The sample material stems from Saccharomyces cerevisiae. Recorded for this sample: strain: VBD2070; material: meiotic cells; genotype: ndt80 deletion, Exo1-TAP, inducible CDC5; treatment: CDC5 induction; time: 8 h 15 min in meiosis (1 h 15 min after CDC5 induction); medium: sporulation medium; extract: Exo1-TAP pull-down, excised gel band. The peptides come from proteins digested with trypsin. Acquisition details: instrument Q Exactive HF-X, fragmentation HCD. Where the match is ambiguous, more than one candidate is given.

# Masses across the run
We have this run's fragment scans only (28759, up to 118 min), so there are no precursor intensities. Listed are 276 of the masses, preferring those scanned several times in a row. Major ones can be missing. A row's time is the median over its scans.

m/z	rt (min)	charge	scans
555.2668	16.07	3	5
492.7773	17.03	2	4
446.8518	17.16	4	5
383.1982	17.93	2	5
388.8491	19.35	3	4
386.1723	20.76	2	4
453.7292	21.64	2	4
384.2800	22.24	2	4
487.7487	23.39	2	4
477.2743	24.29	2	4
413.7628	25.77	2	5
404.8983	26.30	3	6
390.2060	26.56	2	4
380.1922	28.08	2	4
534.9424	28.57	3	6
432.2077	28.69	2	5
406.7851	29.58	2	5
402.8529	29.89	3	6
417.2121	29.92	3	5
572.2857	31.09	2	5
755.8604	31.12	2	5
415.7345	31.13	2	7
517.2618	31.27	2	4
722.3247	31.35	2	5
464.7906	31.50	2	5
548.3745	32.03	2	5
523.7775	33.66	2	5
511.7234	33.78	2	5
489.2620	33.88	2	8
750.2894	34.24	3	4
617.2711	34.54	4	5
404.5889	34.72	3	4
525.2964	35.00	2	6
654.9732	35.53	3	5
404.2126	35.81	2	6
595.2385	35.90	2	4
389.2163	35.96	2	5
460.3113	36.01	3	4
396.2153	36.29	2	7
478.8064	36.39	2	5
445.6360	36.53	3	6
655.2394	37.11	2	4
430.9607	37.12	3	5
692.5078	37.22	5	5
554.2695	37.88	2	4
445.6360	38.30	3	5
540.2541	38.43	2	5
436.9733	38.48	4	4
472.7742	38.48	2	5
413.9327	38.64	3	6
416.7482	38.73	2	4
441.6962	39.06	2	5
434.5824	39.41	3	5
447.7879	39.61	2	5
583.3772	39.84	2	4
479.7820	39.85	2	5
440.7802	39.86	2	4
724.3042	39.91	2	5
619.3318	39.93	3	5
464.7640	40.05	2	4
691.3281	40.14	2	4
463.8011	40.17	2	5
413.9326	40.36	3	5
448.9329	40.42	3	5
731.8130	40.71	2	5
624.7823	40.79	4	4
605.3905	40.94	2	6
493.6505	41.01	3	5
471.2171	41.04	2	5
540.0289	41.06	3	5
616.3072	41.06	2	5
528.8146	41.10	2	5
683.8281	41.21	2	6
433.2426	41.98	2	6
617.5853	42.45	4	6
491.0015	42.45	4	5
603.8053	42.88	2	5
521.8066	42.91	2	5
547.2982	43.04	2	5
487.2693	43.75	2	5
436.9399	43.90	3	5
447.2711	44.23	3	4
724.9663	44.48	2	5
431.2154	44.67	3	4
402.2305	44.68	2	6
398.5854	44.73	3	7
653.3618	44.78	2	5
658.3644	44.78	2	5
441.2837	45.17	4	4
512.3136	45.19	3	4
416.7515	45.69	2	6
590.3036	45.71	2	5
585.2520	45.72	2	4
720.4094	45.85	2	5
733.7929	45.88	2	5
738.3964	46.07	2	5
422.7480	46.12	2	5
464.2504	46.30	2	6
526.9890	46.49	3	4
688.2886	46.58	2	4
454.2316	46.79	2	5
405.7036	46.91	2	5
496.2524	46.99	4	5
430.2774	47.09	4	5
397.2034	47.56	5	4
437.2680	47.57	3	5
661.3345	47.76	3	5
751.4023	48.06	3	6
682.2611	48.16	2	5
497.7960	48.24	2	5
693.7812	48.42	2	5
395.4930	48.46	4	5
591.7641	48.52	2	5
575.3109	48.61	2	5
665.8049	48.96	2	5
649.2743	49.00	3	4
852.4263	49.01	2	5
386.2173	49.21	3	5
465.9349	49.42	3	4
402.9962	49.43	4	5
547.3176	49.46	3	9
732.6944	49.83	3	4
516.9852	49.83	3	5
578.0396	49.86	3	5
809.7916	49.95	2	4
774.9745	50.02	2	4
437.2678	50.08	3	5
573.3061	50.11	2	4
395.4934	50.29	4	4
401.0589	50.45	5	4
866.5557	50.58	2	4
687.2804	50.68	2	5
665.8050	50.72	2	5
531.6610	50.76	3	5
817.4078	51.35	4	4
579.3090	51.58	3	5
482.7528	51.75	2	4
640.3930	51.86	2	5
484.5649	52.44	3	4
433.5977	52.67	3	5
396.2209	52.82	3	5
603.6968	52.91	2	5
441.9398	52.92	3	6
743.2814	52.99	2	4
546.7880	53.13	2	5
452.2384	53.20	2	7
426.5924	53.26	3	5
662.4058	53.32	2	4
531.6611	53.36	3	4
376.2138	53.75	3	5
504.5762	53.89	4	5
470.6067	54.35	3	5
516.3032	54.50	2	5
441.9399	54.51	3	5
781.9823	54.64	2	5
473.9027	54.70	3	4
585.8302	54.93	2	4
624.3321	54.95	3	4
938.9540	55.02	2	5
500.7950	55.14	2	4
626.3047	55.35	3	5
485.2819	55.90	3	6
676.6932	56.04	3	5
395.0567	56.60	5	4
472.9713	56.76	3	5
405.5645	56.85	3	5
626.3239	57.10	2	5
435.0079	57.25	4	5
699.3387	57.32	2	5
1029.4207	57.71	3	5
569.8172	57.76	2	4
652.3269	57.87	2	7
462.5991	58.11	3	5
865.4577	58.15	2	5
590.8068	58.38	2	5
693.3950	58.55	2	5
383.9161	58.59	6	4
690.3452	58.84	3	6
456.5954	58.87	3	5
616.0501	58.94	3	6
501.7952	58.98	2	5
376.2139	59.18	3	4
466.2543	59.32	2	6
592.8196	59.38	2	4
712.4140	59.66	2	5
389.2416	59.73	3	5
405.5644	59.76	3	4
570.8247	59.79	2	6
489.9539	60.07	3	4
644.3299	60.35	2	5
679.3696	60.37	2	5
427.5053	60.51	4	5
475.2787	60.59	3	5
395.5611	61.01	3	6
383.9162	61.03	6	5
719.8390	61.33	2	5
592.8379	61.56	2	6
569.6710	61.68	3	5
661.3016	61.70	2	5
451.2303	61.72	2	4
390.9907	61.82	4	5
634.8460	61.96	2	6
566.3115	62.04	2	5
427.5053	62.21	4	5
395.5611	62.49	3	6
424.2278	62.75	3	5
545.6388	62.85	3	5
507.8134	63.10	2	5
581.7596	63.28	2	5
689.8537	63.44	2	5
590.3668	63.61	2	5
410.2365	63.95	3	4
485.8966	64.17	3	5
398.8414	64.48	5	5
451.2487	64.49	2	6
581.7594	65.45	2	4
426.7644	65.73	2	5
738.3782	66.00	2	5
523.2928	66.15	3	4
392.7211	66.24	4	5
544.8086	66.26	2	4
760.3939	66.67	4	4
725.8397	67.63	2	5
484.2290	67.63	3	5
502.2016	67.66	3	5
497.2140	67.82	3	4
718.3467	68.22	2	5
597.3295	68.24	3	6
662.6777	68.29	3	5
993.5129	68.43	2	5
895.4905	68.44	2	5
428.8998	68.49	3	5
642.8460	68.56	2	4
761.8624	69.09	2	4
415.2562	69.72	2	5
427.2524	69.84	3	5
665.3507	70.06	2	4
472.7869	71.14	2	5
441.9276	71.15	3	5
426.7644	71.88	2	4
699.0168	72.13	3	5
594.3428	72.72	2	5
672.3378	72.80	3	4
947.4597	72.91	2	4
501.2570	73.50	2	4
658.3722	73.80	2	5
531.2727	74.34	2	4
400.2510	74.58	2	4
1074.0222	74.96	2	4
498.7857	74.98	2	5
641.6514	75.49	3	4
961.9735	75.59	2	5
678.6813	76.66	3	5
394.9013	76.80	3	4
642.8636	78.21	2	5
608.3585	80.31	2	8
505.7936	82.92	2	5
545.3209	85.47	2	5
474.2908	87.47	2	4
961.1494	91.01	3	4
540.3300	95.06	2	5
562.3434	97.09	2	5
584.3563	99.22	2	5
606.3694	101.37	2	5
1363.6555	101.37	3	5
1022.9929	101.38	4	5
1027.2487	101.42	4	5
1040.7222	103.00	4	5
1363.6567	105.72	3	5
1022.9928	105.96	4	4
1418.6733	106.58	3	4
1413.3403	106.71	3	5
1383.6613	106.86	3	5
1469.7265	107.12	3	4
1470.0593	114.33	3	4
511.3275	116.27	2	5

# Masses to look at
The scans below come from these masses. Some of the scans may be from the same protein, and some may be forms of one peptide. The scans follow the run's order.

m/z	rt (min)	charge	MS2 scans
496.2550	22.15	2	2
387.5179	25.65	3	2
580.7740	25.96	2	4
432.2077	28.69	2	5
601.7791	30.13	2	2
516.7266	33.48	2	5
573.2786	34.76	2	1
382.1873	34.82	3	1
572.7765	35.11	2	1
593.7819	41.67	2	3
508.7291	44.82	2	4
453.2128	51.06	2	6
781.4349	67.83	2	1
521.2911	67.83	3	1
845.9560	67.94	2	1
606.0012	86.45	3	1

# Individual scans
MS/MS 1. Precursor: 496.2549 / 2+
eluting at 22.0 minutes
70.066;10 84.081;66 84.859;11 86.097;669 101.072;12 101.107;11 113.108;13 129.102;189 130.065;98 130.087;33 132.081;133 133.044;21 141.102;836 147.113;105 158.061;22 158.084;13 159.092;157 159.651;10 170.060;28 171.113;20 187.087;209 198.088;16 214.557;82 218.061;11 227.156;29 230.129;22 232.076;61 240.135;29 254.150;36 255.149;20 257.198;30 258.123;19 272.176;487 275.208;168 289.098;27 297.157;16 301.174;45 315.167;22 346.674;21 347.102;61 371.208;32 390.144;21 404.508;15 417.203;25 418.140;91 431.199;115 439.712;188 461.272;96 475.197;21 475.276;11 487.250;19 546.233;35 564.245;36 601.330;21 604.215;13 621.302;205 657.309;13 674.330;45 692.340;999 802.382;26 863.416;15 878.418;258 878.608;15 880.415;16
Peak labels:
692.34 y6
86.10 L/I immonium
272.18 a2
878.42 y7
621.30 y5
129.10 y1-H2O
439.71 y7^2+
275.21 y2
159.09 W immonium
431.20 y7-NH3^2+
147.11 y1
461.27 y4
418.14 int. AC(cam)GE
84.08 K-NH3 immonium
232.08 int. AC(cam)
347.10 int. C(cam)GE
674.33 y6-H2O
130.09 y1-NH3
371.21 b3
257.20 y2-H2O
289.10 int. AC(cam)G
315.17 int. GEK
230.13 int. WA-CO
133.04 C(cam) immonium
475.20 int. C(cam)GEK
346.67 y6^2+
258.12 int. WA
487.25 prec-H2O^2+
297.16 int. GEK-H2O
218.06 int. C(cam)G
101.11 K immonium
Suggested sequence: LWAC(cam)GEKK (99%)
From: Exodeoxyribonuclease 1 (EXO1, P39875)

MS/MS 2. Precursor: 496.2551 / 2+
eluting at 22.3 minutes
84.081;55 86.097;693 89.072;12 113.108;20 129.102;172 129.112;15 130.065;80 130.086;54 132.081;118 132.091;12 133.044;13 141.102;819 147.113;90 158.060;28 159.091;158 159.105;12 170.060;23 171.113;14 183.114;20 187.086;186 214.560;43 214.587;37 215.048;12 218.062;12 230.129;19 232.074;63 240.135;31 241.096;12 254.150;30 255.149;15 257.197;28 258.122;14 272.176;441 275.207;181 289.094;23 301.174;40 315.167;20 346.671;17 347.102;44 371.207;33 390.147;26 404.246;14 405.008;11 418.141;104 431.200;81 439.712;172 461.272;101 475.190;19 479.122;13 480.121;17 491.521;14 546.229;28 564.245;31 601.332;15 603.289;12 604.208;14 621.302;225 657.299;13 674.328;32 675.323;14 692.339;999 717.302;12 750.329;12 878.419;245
Same precursor as scan 1 and at about the same time. The peaks in common include scan 1's y1, y2, y4, y5, y6, y6^2+, y7 and y7^2+.
Peak labels:
692.34 y6
86.10 L/I immonium
272.18 a2
878.42 y7
621.30 y5
275.21 y2
129.10 y1-H2O
439.71 y7^2+
159.09 W immonium
418.14 int. AC(cam)GE
461.27 y4
147.11 y1
431.20 y7-NH3^2+
232.07 int. AC(cam)
84.08 K-NH3 immonium
130.09 y1-NH3
347.10 int. C(cam)GE
371.21 b3
674.33 y6-H2O
257.20 y2-H2O
289.09 int. AC(cam)G
315.17 int. GEK
230.13 int. WA-CO
346.67 y6^2+
404.25 y3
258.12 int. WA
133.04 C(cam) immonium
717.30 b6
603.29 y5-H2O
Suggested sequence: LWAC(cam)GEKK (99%)
From: Exodeoxyribonuclease 1 (EXO1, P39875)

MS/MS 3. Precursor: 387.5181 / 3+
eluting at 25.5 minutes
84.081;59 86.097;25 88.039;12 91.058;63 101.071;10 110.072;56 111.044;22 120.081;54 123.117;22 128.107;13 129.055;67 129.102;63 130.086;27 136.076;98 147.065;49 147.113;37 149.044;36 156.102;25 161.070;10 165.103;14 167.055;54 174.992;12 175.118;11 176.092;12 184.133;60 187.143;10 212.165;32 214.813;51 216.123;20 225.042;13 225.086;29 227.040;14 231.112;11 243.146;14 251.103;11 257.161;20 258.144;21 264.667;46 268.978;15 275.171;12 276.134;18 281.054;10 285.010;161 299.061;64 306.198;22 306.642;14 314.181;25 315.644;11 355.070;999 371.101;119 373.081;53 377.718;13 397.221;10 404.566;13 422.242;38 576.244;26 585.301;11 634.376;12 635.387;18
Peak labels:
136.08 Y immonium
129.10 y1-H2O
84.08 K-NH3 immonium
120.08 F immonium
422.24 y3
147.11 y1
130.09 y1-NH3
576.24 b5
314.18 b3
258.14 y2-NH3
257.16 y2-H2O
243.15 b2
88.04 D immonium
275.17 y2
585.30 y4
231.11 b4^2+
101.07 Q immonium
397.22 b4-CH4SO
Suggested sequence: KNAM(ox)DYFQK (90%)
From: Exodeoxyribonuclease 1 (EXO1, P39875)

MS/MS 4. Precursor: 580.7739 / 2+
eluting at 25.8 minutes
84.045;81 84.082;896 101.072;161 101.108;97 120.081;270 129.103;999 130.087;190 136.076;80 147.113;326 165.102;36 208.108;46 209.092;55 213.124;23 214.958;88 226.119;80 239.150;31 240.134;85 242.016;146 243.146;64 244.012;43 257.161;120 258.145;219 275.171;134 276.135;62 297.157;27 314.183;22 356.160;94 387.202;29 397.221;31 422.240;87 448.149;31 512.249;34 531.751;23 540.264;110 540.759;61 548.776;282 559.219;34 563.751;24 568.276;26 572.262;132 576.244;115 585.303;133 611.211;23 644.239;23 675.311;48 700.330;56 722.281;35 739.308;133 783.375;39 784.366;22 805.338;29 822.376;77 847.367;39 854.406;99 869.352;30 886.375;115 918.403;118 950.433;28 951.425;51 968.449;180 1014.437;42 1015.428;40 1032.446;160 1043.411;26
Same neutral mass as scan 3, at another charge and at about the same time. Shared peaks include scan 3's b2, b3, b5, y1, y2, y3 and y4.
Peak labels:
129.10 y1-H2O
84.08 K-NH3 immonium
147.11 y1
548.78 prec-CH4SO^2+
120.08 F immonium
258.15 y2-NH3
130.09 y1-NH3
968.45 y8-CH4SO
101.07 Q immonium
1032.45 y8
275.17 y2
585.30 y4
739.31 b6
572.26 prec-NH3^2+
257.16 y2-H2O
918.40 y7
576.24 b5
886.38 b7
854.41 y7-CH4SO
101.11 a1
422.24 y3
84.05 Q-NH3 immonium
226.12 b2-NH3
136.08 Y immonium
822.38 b7-CH4SO
243.15 b2
700.33 y5
675.31 b6-CH4SO
1014.44 b8
1015.43 y8-NH3
847.37 y6
722.28 b6-NH3
512.25 b5-CH4SO
559.22 b5-NH3
448.15 int. NAM(ox)D
397.22 b4-CH4SO
869.35 b7-NH3
950.43 b8-CH4SO
297.16 b3-NH3
568.28 y4-NH3
314.18 b3
Suggested sequence: KNAM(ox)DYFQK (99%)
From: Exodeoxyribonuclease 1 (EXO1, P39875)

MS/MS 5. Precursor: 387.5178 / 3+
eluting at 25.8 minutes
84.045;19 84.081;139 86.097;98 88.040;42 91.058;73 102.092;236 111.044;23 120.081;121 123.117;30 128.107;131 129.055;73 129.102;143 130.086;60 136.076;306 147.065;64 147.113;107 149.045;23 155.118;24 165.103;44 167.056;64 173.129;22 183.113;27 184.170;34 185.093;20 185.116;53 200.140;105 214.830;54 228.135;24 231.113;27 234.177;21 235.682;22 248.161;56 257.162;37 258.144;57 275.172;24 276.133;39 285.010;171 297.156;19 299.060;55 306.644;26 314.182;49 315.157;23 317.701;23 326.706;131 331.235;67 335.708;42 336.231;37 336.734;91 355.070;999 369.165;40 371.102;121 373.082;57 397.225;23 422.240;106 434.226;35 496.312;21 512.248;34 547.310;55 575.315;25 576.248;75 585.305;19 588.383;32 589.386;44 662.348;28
Same precursor as scan 3 and at about the same time. The peaks in common include that scan's b3, b4^2+, b5, y1, y2, y3 and y4.
Peak labels:
136.08 Y immonium
129.10 y1-H2O
84.08 K-NH3 immonium
120.08 F immonium
147.11 y1
422.24 y3
576.25 b5
130.09 y1-NH3
258.14 y2-NH3
314.18 b3
88.04 D immonium
257.16 y2-H2O
512.25 b5-CH4SO
231.11 b4^2+
275.17 y2
84.05 Q-NH3 immonium
297.16 b3-NH3
585.31 y4
Suggested sequence: KNAM(ox)DYFQK (95%)
From: Exodeoxyribonuclease 1 (EXO1, P39875)

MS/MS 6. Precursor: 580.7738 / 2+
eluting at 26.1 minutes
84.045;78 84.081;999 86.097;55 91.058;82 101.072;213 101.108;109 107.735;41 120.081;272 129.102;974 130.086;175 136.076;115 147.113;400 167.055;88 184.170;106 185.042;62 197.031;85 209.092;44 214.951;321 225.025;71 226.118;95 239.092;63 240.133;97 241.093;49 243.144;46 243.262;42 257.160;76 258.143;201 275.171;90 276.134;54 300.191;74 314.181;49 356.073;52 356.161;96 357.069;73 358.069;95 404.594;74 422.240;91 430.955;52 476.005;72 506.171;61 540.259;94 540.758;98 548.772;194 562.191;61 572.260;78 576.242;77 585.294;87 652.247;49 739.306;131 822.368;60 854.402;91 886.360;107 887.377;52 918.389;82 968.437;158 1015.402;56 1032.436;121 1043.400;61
The same precursor as scan 4 and at about the same time. Recurring here: that scan's b6, b7, y1, y2, y3, y4, y7 and y8.
Peak labels:
84.08 K-NH3 immonium
129.10 y1-H2O
147.11 y1
120.08 F immonium
101.07 Q immonium
258.14 y2-NH3
548.77 prec-CH4SO^2+
130.09 y1-NH3
968.44 y8-CH4SO
739.31 b6
1032.44 y8
136.08 Y immonium
101.11 a1
886.36 b7
226.12 b2-NH3
422.24 y3
854.40 y7-CH4SO
275.17 y2
585.29 y4
918.39 y7
84.05 Q-NH3 immonium
572.26 prec-NH3^2+
576.24 b5
257.16 y2-H2O
822.37 b7-CH4SO
1015.40 y8-NH3
314.18 b3
243.14 b2
Suggested sequence: KNAM(ox)DYFQK (99%)
From: Exodeoxyribonuclease 1 (EXO1, P39875)

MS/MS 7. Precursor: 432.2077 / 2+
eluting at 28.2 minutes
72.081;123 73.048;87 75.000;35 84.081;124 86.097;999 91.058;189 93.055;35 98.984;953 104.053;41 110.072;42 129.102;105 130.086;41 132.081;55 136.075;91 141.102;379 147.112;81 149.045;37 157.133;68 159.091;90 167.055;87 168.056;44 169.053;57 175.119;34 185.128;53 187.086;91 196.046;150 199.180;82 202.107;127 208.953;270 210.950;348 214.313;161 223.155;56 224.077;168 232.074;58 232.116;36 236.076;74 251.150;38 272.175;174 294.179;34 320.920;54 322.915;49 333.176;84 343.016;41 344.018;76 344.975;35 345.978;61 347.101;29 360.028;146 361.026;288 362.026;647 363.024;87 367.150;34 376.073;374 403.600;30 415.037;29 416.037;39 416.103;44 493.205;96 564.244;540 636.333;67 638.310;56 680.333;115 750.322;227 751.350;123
Relative to scan 1, the neutral mass is about 128.09 Da lighter. The peaks in common include that scan's y1. Moved by the same mass: that scan's y4 to 333.18 (y3 here), y5 to 493.21 (y4 here), y6 to 564.24 (y5 here), y7 to 750.32 (y6 here).
Peak labels:
86.10 L/I immonium
564.24 y5
750.32 y6
272.18 a2
84.08 K-NH3 immonium
129.10 y1-H2O
493.21 y4
159.09 W immonium
333.18 y3
147.11 y1
130.09 y1-NH3
367.15 y6-NH3^2+
347.10 int. C(cam)GE
Suggested sequence: LWAC(cam)GEK (85%)
From: Exodeoxyribonuclease 1 (EXO1, P39875)

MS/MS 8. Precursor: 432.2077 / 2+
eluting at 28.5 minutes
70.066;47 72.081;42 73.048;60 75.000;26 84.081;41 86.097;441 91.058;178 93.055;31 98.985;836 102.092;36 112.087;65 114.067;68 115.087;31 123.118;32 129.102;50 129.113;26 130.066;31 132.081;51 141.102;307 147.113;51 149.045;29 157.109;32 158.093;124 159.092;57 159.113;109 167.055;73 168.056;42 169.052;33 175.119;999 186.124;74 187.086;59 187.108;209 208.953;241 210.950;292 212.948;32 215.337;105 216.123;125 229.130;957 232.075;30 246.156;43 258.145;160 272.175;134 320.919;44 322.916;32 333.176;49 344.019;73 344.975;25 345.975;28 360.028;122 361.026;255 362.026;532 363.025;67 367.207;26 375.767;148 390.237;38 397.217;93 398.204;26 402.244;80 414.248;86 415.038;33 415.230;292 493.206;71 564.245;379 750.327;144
The same precursor as scan 7 and at about the same time. Recurring here: that scan's y1, y3, y4, y5 and y6.
Peak labels:
86.10 L/I immonium
564.25 y5
258.15 y2-H2O
750.33 y6
272.18 a2
493.21 y4
159.09 W immonium
147.11 y1
129.10 y1-H2O
333.18 y3
84.08 K-NH3 immonium
Suggested sequence: LWAC(cam)GEK (85%)
From: Exodeoxyribonuclease 1 (EXO1, P39875)

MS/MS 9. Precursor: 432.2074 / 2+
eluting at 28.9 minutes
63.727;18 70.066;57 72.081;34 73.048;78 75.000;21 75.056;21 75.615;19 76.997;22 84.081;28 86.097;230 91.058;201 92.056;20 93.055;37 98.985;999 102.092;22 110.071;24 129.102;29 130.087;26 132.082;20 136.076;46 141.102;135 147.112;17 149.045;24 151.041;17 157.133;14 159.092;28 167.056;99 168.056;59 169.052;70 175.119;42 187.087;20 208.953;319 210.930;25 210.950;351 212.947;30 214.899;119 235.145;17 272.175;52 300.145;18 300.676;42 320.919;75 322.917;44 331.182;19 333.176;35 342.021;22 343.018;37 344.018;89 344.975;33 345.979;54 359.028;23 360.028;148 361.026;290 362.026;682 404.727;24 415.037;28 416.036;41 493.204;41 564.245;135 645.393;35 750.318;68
The same precursor as scan 7. Recurring here: scan 7's y1, y3, y4, y5 and y6.
Peak labels:
86.10 L/I immonium
564.25 y5
750.32 y6
272.18 a2
493.20 y4
333.18 y3
129.10 y1-H2O
84.08 K-NH3 immonium
159.09 W immonium
130.09 y1-NH3
147.11 y1
Suggested sequence: LWAC(cam)GEK (90%)
From: Exodeoxyribonuclease 1 (EXO1, P39875)

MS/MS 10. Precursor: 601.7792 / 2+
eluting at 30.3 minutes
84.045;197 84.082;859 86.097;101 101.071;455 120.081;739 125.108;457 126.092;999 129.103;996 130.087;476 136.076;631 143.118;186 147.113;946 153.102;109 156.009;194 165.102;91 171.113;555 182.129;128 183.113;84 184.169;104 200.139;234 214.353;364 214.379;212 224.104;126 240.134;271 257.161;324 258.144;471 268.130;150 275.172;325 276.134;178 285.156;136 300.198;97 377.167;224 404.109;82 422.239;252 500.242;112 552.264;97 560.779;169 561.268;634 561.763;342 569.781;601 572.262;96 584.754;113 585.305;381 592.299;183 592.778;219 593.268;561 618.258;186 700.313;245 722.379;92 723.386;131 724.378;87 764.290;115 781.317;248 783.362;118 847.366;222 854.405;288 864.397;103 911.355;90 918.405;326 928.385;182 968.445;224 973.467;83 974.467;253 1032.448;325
Relative to scan 4, this peptide measures about 42.01 Da heavier. The peaks in common include that scan's y1, y2, y3, y4, y6, y7 and y8. Moved by the same mass: that scan's b2 to 285.16, b5 to 618.26, b6 to 781.32, b7 to 928.39.
Peak labels:
129.10 y1-H2O
147.11 y1
84.08 K-NH3 immonium
120.08 F immonium
136.08 Y immonium
569.78 prec-CH4SO^2+
593.27 prec-NH3^2+
171.11 b1
130.09 y1-NH3
258.14 y2-NH3
101.07 Q immonium
585.31 y4
918.41 y7
275.17 y2
1032.45 y8
257.16 a2
854.41 y7-CH4SO
422.24 y3
781.32 b6
968.45 y8-CH4SO
847.37 y6
592.78 prec-H2O^2+
84.05 Q-NH3 immonium
618.26 b5
143.12 a1
928.39 b7
276.13 int. FQ
268.13 b2-NH3
285.16 b2
764.29 b6-NH3
911.36 b7-NH3
Suggested sequence: (ac)-KNAM(ox)DYFQK (90%)
From: Exodeoxyribonuclease 1 (EXO1, P39875)

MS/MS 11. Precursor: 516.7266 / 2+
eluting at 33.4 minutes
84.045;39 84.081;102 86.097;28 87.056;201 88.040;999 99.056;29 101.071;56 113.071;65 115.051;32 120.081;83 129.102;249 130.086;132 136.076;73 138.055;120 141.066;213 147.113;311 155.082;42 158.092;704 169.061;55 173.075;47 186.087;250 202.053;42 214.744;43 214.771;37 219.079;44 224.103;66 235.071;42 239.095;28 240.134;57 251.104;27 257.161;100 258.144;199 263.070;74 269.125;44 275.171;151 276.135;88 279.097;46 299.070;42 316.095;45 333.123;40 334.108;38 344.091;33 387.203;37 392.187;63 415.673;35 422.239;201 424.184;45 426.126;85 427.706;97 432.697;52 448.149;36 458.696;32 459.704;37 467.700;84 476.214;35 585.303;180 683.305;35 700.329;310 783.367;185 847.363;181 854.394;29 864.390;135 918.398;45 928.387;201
Relative to scan 5, this peptide measures about 128.09 Da lighter. Shared peaks include scan 5's y1, y2, y3 and y4. Shifted by that mass: scan 5's b3 to 186.09 (b2 here), b5 to 448.15 (b4 here).
Peak labels:
88.04 D immonium
158.09 a2
147.11 y1
700.33 y5
186.09 b2
129.10 y1-H2O
422.24 y3
87.06 a1
258.14 y2-NH3
783.37 y6-CH4SO
847.36 y6
585.30 y4
275.17 y2
130.09 y1-NH3
84.08 K-NH3 immonium
257.16 y2-H2O
427.71 y7-CH4SO^2+
276.14 int. FQ
120.08 F immonium
263.07 int. M(ox)D
136.08 Y immonium
392.19 y6-CH4SO^2+
101.07 Q immonium
169.06 b2-NH3
279.10 int. DY
424.18 y6^2+
918.40 y7
316.10 b3-NH3
269.13 b3-CH4SO
219.08 int. AM(ox)
333.12 b3
84.05 Q-NH3 immonium
334.11 int. AM(ox)D
459.70 y7^2+
448.15 b4
415.67 y6-NH3^2+
683.31 y5-NH3
251.10 int. DY-CO
Suggested sequence: NAM(ox)DYFQK (99%)
From: Exodeoxyribonuclease 1 (EXO1, P39875)

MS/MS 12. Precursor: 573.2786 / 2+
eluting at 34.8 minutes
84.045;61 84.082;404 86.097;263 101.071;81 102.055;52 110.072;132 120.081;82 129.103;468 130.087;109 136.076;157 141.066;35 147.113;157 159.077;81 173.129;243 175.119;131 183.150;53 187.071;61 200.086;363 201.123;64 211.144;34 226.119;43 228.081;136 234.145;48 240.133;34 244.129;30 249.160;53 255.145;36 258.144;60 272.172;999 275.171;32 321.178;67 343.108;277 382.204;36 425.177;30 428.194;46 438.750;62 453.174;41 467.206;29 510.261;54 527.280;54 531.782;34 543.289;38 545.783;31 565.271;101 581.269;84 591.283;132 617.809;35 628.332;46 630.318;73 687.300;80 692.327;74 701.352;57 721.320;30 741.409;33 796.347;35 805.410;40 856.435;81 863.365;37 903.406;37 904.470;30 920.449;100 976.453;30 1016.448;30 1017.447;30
Peak labels:
129.10 y1-H2O
84.08 K-NH3 immonium
147.11 y1
136.08 Y immonium
130.09 y1-NH3
120.08 F immonium
101.07 Q immonium
84.05 Q-NH3 immonium
258.14 y2-NH3
428.19 b4-NH3
226.12 b2-NH3
275.17 y2
1017.45 y8 isotope
1016.45 y8
Suggested sequence: KNAMDYFQK via the M+1 peak (60%)
From: Exodeoxyribonuclease 1 (EXO1, P39875), if the peptide is right

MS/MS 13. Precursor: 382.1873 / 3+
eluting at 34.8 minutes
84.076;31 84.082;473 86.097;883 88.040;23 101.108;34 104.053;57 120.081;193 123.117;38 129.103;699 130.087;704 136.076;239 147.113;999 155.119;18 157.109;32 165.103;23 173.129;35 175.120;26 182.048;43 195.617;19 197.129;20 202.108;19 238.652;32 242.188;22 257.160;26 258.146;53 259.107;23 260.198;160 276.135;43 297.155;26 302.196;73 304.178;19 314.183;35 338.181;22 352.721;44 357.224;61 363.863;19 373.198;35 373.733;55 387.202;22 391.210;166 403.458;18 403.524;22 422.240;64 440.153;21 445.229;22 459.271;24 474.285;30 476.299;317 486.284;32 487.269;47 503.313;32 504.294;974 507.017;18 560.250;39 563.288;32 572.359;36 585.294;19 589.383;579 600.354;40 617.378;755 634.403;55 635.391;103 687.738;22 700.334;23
Relative to scan 5, the neutral mass is about 15.99 Da lighter. The peaks in common include that scan's b3, y1 and y3. Shifted by that mass: scan 5's b5 to 560.25.
Peak labels:
147.11 y1
130.09 y1-NH3
129.10 y1-H2O
84.08 K-NH3 immonium
136.08 Y immonium
120.08 F immonium
422.24 y3
104.05 M immonium
258.15 y2-NH3
560.25 b5
314.18 b3
101.11 a1
297.16 b3-NH3
257.16 y2-H2O
700.33 y5
88.04 D immonium
Suggested sequence: KNAMDYFQK (98%)
From: Exodeoxyribonuclease 1 (EXO1, P39875)

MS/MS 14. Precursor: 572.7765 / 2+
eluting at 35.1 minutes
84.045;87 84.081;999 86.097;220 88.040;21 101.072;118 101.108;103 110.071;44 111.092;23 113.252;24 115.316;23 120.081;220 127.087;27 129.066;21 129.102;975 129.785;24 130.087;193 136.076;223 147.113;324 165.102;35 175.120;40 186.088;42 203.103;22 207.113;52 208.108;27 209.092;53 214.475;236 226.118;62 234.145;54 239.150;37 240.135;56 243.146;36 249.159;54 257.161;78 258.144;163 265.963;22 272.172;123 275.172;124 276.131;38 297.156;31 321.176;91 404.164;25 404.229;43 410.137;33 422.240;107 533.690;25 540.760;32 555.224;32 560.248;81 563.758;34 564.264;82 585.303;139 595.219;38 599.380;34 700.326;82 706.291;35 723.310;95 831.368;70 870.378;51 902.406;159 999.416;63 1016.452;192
Same neutral mass as scan 13, in a different charge state and at about the same time. Recurring here: scan 13's b5, y1, y3 and y5.
Peak labels:
84.08 K-NH3 immonium
129.10 y1-H2O
147.11 y1
136.08 Y immonium
120.08 F immonium
130.09 y1-NH3
1016.45 y8
258.14 y2-NH3
902.41 y7
585.30 y4
275.17 y2
101.07 Q immonium
422.24 y3
101.11 a1
723.31 b6
84.05 Q-NH3 immonium
700.33 y5
564.26 prec-NH3^2+
560.25 b5
257.16 y2-H2O
831.37 y6
999.42 y8-NH3
226.12 b2-NH3
870.38 b7
404.23 y3-H2O
243.15 b2
706.29 b6-NH3
410.14 int. MDY
297.16 b3-NH3
88.04 D immonium
Suggested sequence: KNAMDYFQK (99%)
From: Exodeoxyribonuclease 1 (EXO1, P39875)

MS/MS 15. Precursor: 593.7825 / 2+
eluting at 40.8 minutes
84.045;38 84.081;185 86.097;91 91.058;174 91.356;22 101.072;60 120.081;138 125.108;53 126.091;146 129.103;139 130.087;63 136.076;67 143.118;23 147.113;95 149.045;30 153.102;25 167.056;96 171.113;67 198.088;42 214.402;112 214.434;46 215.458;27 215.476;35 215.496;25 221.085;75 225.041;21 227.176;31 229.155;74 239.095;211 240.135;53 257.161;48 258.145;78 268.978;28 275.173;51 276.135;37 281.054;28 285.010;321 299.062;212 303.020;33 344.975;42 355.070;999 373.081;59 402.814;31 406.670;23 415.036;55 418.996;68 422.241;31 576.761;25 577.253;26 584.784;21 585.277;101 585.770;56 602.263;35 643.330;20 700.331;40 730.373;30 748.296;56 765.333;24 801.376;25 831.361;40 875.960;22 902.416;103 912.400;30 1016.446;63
Compared with scan 10, this peptide measures about 15.99 Da lighter. Shared peaks include scan 10's b1, y1, y2 and y3. Moved by the same mass: that scan's b5 to 602.26, b6 to 765.33, b7 to 912.40, y6 to 831.36, y7 to 902.42.
Peak labels:
84.08 K-NH3 immonium
129.10 y1-H2O
120.08 F immonium
902.42 y7
585.28 prec-NH3^2+
147.11 y1
258.15 y2-NH3
136.08 Y immonium
171.11 b1
1016.45 y8
130.09 y1-NH3
101.07 Q immonium
748.30 b6-NH3
275.17 y2
257.16 a2
831.36 y6
700.33 y5
84.05 Q-NH3 immonium
602.26 b5
422.24 y3
912.40 b7
765.33 b6
143.12 a1
584.78 prec-H2O^2+
Suggested sequence: (ac)-KNAMDYFQK (90%)
From: Exodeoxyribonuclease 1 (EXO1, P39875)

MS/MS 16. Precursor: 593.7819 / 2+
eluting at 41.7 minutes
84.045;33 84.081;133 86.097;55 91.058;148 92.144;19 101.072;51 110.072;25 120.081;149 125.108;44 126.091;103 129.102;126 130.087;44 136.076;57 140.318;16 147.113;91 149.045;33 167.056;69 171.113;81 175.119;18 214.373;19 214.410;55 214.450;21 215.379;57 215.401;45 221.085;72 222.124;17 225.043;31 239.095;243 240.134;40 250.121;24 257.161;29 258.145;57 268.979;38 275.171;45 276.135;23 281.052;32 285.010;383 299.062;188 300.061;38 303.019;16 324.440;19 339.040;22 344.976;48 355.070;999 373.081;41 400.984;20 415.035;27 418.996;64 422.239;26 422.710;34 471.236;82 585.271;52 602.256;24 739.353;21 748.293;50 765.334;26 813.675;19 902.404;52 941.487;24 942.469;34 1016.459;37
Same precursor as scan 15. The peaks in common include that scan's b1, b5, b6, y1, y2, y3, y7 and y8.
Peak labels:
120.08 F immonium
84.08 K-NH3 immonium
129.10 y1-H2O
147.11 y1
171.11 b1
136.08 Y immonium
258.15 y2-NH3
585.27 prec-NH3^2+
902.40 y7
101.07 Q immonium
748.29 b6-NH3
275.17 y2
130.09 y1-NH3
1016.46 y8
84.05 Q-NH3 immonium
257.16 a2
765.33 b6
422.24 y3
602.26 b5
Suggested sequence: (ac)-KNAMDYFQK (70%)
From: Exodeoxyribonuclease 1 (EXO1, P39875), if the peptide is right

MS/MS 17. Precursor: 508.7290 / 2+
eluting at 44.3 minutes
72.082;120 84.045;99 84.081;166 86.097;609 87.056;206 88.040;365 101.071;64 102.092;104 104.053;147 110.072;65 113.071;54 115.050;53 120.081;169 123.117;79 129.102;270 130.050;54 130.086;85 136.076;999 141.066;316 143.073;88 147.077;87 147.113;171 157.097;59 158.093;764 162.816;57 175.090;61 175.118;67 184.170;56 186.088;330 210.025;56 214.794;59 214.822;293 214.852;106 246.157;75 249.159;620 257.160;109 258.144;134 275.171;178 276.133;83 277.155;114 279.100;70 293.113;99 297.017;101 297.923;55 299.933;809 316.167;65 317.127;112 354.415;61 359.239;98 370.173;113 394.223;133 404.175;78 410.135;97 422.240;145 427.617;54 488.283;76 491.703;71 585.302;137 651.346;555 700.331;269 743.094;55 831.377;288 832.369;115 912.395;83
Relative to scan 11, the neutral mass is about 16.00 Da lighter. Shared peaks include scan 11's b2, y1, y2, y3, y4 and y5. Moved by the same mass: scan 11's b3 to 317.13, y6 to 831.38.
Peak labels:
136.08 Y immonium
158.09 a2
88.04 D immonium
186.09 b2
831.38 y6
129.10 y1-H2O
700.33 y5
87.06 a1
275.17 y2
147.11 y1
120.08 F immonium
84.08 K-NH3 immonium
104.05 M immonium
422.24 y3
585.30 y4
258.14 y2-NH3
317.13 b3
257.16 y2-H2O
84.05 Q-NH3 immonium
130.09 y1-NH3
101.07 Q immonium
Suggested sequence: NAMDYFQK (99%)
From: Exodeoxyribonuclease 1 (EXO1, P39875)

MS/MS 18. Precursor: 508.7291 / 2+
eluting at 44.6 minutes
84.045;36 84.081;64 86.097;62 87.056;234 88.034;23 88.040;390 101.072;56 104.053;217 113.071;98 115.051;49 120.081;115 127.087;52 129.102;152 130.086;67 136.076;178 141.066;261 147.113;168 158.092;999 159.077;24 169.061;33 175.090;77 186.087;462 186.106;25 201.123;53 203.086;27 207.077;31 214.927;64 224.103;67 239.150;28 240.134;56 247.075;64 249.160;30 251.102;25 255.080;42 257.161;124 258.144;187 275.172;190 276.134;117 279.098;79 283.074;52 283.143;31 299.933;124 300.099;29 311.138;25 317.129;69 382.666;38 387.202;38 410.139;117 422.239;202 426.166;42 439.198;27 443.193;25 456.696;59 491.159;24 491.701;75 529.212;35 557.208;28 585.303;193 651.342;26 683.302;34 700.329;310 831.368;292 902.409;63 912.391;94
The same precursor as scan 17 and at about the same time. Shared peaks include that scan's b2, b3, y1, y2, y3, y4, y5 and y6.
Peak labels:
158.09 a2
186.09 b2
88.04 D immonium
700.33 y5
831.37 y6
87.06 a1
104.05 M immonium
422.24 y3
585.30 y4
275.17 y2
258.14 y2-NH3
136.08 Y immonium
147.11 y1
129.10 y1-H2O
257.16 y2-H2O
410.14 int. MDY
276.13 int. FQ
120.08 F immonium
279.10 int. DY
175.09 int. AM-CO
317.13 b3
130.09 y1-NH3
247.08 int. MD
84.08 K-NH3 immonium
902.41 y7
101.07 Q immonium
426.17 int. DYF
84.05 Q-NH3 immonium
683.30 y5-NH3
169.06 b2-NH3
283.14 int. YF-CO
300.10 b3-NH3
557.21 int. MDYF
203.09 int. AM
439.20 int. YFQ
443.19 y7-NH3^2+
311.14 int. YF
251.10 int. DY-CO
Suggested sequence: NAMDYFQK (99%)
From: Exodeoxyribonuclease 1 (EXO1, P39875)

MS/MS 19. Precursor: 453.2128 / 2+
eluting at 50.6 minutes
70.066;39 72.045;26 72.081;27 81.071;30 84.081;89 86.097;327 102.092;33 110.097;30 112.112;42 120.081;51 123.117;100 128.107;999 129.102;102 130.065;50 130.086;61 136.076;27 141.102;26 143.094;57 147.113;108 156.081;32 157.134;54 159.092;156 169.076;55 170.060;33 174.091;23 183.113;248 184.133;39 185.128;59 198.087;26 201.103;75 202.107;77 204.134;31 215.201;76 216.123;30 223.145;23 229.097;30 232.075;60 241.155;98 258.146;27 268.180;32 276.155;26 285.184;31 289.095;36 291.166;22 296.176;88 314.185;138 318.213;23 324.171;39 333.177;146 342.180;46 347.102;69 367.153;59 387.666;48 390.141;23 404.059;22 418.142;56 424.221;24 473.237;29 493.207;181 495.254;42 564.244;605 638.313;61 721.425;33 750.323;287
Against scan 7, this peptide measures about 42.01 Da heavier. The peaks in common include that scan's y1, y3, y4, y5 and y6.
Peak labels:
128.11 a1
564.24 y5
86.10 L/I immonium
750.32 y6
493.21 y4
159.09 W immonium
333.18 y3
314.19 a2
147.11 y1
129.10 y1-H2O
84.08 K-NH3 immonium
347.10 int. C(cam)GE
130.09 y1-NH3
232.08 int. AC(cam)
367.15 y6-NH3^2+
418.14 int. AC(cam)GE
342.18 b2
324.17 b2-H2O
289.10 int. AC(cam)G
258.15 y2-H2O
276.16 y2
Suggested sequence: (ac)-LWAC(cam)GEK (85%)
From: Exodeoxyribonuclease 1 (EXO1, P39875)

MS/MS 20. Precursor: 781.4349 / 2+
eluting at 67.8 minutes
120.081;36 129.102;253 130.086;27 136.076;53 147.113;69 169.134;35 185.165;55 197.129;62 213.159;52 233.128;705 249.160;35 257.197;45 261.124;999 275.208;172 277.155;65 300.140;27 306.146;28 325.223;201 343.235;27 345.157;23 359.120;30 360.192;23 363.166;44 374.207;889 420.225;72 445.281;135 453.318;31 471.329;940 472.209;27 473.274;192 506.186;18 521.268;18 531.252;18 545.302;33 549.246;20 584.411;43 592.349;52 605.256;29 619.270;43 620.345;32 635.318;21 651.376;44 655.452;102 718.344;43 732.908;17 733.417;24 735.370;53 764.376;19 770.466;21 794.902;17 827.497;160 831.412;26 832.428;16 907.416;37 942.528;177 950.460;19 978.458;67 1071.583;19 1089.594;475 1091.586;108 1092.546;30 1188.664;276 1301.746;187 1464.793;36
Peak labels:
261.12 b2
471.33 y4
374.21 b3
233.13 a2
1089.59 y10
1188.66 y11
129.10 y1-H2O
325.22 int. PVK
473.27 b4
1301.75 y12
942.53 y9
275.21 y2
827.50 y8
445.28 a4
655.45 y6
147.11 y1
978.46 b9
277.16 int. YL
197.13 int. PV
185.17 int. LV-CO
735.37 b6
136.08 Y immonium
592.35 a5
213.16 int. LV
257.20 y2-H2O
651.38 y12^2+
584.41 y5
907.42 b8
120.08 F immonium
249.16 int. YL-CO
169.13 int. PV-CO
545.30 y10^2+
620.35 b5
453.32 y4-H2O
359.12 int. DGDA
130.09 y1-NH3
950.46 a9
1071.58 y10-H2O
732.91 y13^2+
Suggested sequence: PYLVFDGDAIPVKK (99%)
From: Exodeoxyribonuclease 1 (EXO1, P39875)

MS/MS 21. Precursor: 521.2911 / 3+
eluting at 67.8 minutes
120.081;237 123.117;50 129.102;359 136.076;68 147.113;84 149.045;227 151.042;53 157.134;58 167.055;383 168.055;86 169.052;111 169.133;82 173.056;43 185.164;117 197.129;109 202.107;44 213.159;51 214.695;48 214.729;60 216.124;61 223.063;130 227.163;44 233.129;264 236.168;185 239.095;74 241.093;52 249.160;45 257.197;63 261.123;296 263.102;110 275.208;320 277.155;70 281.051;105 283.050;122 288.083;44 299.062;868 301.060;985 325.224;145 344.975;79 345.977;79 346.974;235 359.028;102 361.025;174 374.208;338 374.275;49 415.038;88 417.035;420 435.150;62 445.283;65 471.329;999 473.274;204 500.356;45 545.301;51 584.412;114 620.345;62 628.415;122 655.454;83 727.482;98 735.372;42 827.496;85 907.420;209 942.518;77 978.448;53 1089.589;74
The same neutral mass as scan 20, at another charge and at about the same time. The peaks in common include scan 20's y2, y4, y5, y6, y8, y9, y10 and y10^2+.
Peak labels:
471.33 y4
129.10 y1-H2O
374.21 b3
275.21 y2
261.12 b2
233.13 a2
120.08 F immonium
907.42 b8
473.27 b4
236.17 y4^2+
325.22 int. PVK
584.41 y5
827.50 y8
147.11 y1
655.45 y6
942.52 y9
1089.59 y10
136.08 Y immonium
445.28 a4
257.20 y2-H2O
620.35 b5
435.15 int. FDGD
978.45 b9
545.30 y10^2+
374.28 y3
288.08 int. DGD
735.37 b6
Suggested sequence: PYLVFDGDAIPVKK (99%)
From: Exodeoxyribonuclease 1 (EXO1, P39875)

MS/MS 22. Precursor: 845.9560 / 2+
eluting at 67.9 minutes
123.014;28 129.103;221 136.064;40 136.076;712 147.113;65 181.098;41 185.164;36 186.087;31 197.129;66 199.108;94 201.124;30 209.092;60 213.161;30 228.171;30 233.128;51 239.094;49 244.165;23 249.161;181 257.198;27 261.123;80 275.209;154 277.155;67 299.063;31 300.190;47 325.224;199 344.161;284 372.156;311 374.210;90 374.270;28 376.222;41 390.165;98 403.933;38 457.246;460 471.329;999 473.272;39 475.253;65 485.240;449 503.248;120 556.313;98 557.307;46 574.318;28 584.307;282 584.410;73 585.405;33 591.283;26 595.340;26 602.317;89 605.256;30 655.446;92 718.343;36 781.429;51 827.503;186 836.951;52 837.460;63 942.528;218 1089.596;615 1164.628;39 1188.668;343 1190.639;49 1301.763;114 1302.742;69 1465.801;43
Compared with scan 20, this peptide measures about 129.04 Da heavier. Recurring here: that scan's y4, y5, y6, y8, y9, y10, y11 and y12. Shifted by that mass: scan 20's b2 to 390.17 (b3 here), b3 to 503.25 (b4 here), b4 to 602.32 (b5 here).
Peak labels:
471.33 y4
136.08 Y immonium
1089.60 y10
485.24 b4-H2O
1188.67 y11
372.16 b3-H2O
584.31 b5-H2O
129.10 y1-H2O
942.53 y9
325.22 int. PVK
827.50 y8
249.16 int. YL-CO
275.21 y2
503.25 b4
1301.76 y12
390.17 b3
199.11 a2
655.45 y6
374.21 int. PYL
602.32 b5
261.12 int. PY
584.41 y5
277.16 int. YL
197.13 int. PV
147.11 y1
475.25 a4
837.46 prec-H2O^2+ isotope
209.09 b2-H2O
836.95 prec-H2O^2+
233.13 int. PY-CO
781.43 y14^2+
376.22 int. YLV
185.16 int. LV-CO
228.17 int. VK
213.16 int. LV
374.27 y3
257.20 y2-H2O
Suggested sequence: EPYLVFDGDAIPVKK (99%)
From: Exodeoxyribonuclease 1 (EXO1, P39875)

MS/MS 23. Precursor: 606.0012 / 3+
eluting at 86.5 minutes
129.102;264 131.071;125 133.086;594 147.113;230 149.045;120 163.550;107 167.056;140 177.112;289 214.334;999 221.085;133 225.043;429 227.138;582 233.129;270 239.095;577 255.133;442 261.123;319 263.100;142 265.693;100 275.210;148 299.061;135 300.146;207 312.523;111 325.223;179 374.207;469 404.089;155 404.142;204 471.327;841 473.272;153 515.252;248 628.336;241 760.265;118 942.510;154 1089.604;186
Relative to scan 22, this peptide measures about 125.08 Da heavier. Recurring here: scan 22's y1, y2, y4, y9 and y10. Shifted by that mass: scan 22's b3 to 515.25 (b4 here), b4 to 628.34 (b5 here).
Peak labels:
471.33 y4
227.14 a2
374.21 int. PYL
255.13 b2
129.10 y1-H2O
515.25 b4
628.34 b5
147.11 y1
1089.60 y10
325.22 int. PVK
942.51 y9
275.21 y2
Suggested sequence: (+26)-VEPYLVFDGDAIPVKK (85%)
From: Exodeoxyribonuclease 1 (EXO1, P39875)

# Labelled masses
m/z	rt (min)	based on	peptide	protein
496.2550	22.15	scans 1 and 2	LWAC(cam)GEKK	EXO1
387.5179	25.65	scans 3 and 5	KNAM(ox)DYFQK	EXO1
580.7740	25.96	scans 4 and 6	KNAM(ox)DYFQK	EXO1
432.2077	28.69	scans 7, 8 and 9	LWAC(cam)GEK	EXO1
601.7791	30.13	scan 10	(ac)-KNAM(ox)DYFQK	EXO1
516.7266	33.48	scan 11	NAM(ox)DYFQK	EXO1
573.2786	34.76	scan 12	KNAMDYFQK via the M+1 peak (uncertain)	EXO1, if the peptide is right
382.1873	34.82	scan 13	KNAMDYFQK	EXO1
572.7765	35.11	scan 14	KNAMDYFQK	EXO1
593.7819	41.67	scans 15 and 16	(ac)-KNAMDYFQK	EXO1
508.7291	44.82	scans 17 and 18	NAMDYFQK	EXO1
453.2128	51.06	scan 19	(ac)-LWAC(cam)GEK	EXO1
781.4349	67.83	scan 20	PYLVFDGDAIPVKK	EXO1
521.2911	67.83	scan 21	PYLVFDGDAIPVKK	EXO1
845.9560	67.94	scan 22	EPYLVFDGDAIPVKK	EXO1
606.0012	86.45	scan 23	(+26)-VEPYLVFDGDAIPVKK	EXO1

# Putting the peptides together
- Scans 1, 2, 3, 4, 5, 6, 7, 8, 9, 10, 11, 13, 14, 15, 17, 18, 19, 20, 21, 22 and 23: 7 peptides of Exodeoxyribonuclease 1 (EXO1, P39875). These scans cover residues 71-86 and 106-121 of its 702 residues. Scans 12 and 16 may belong here too.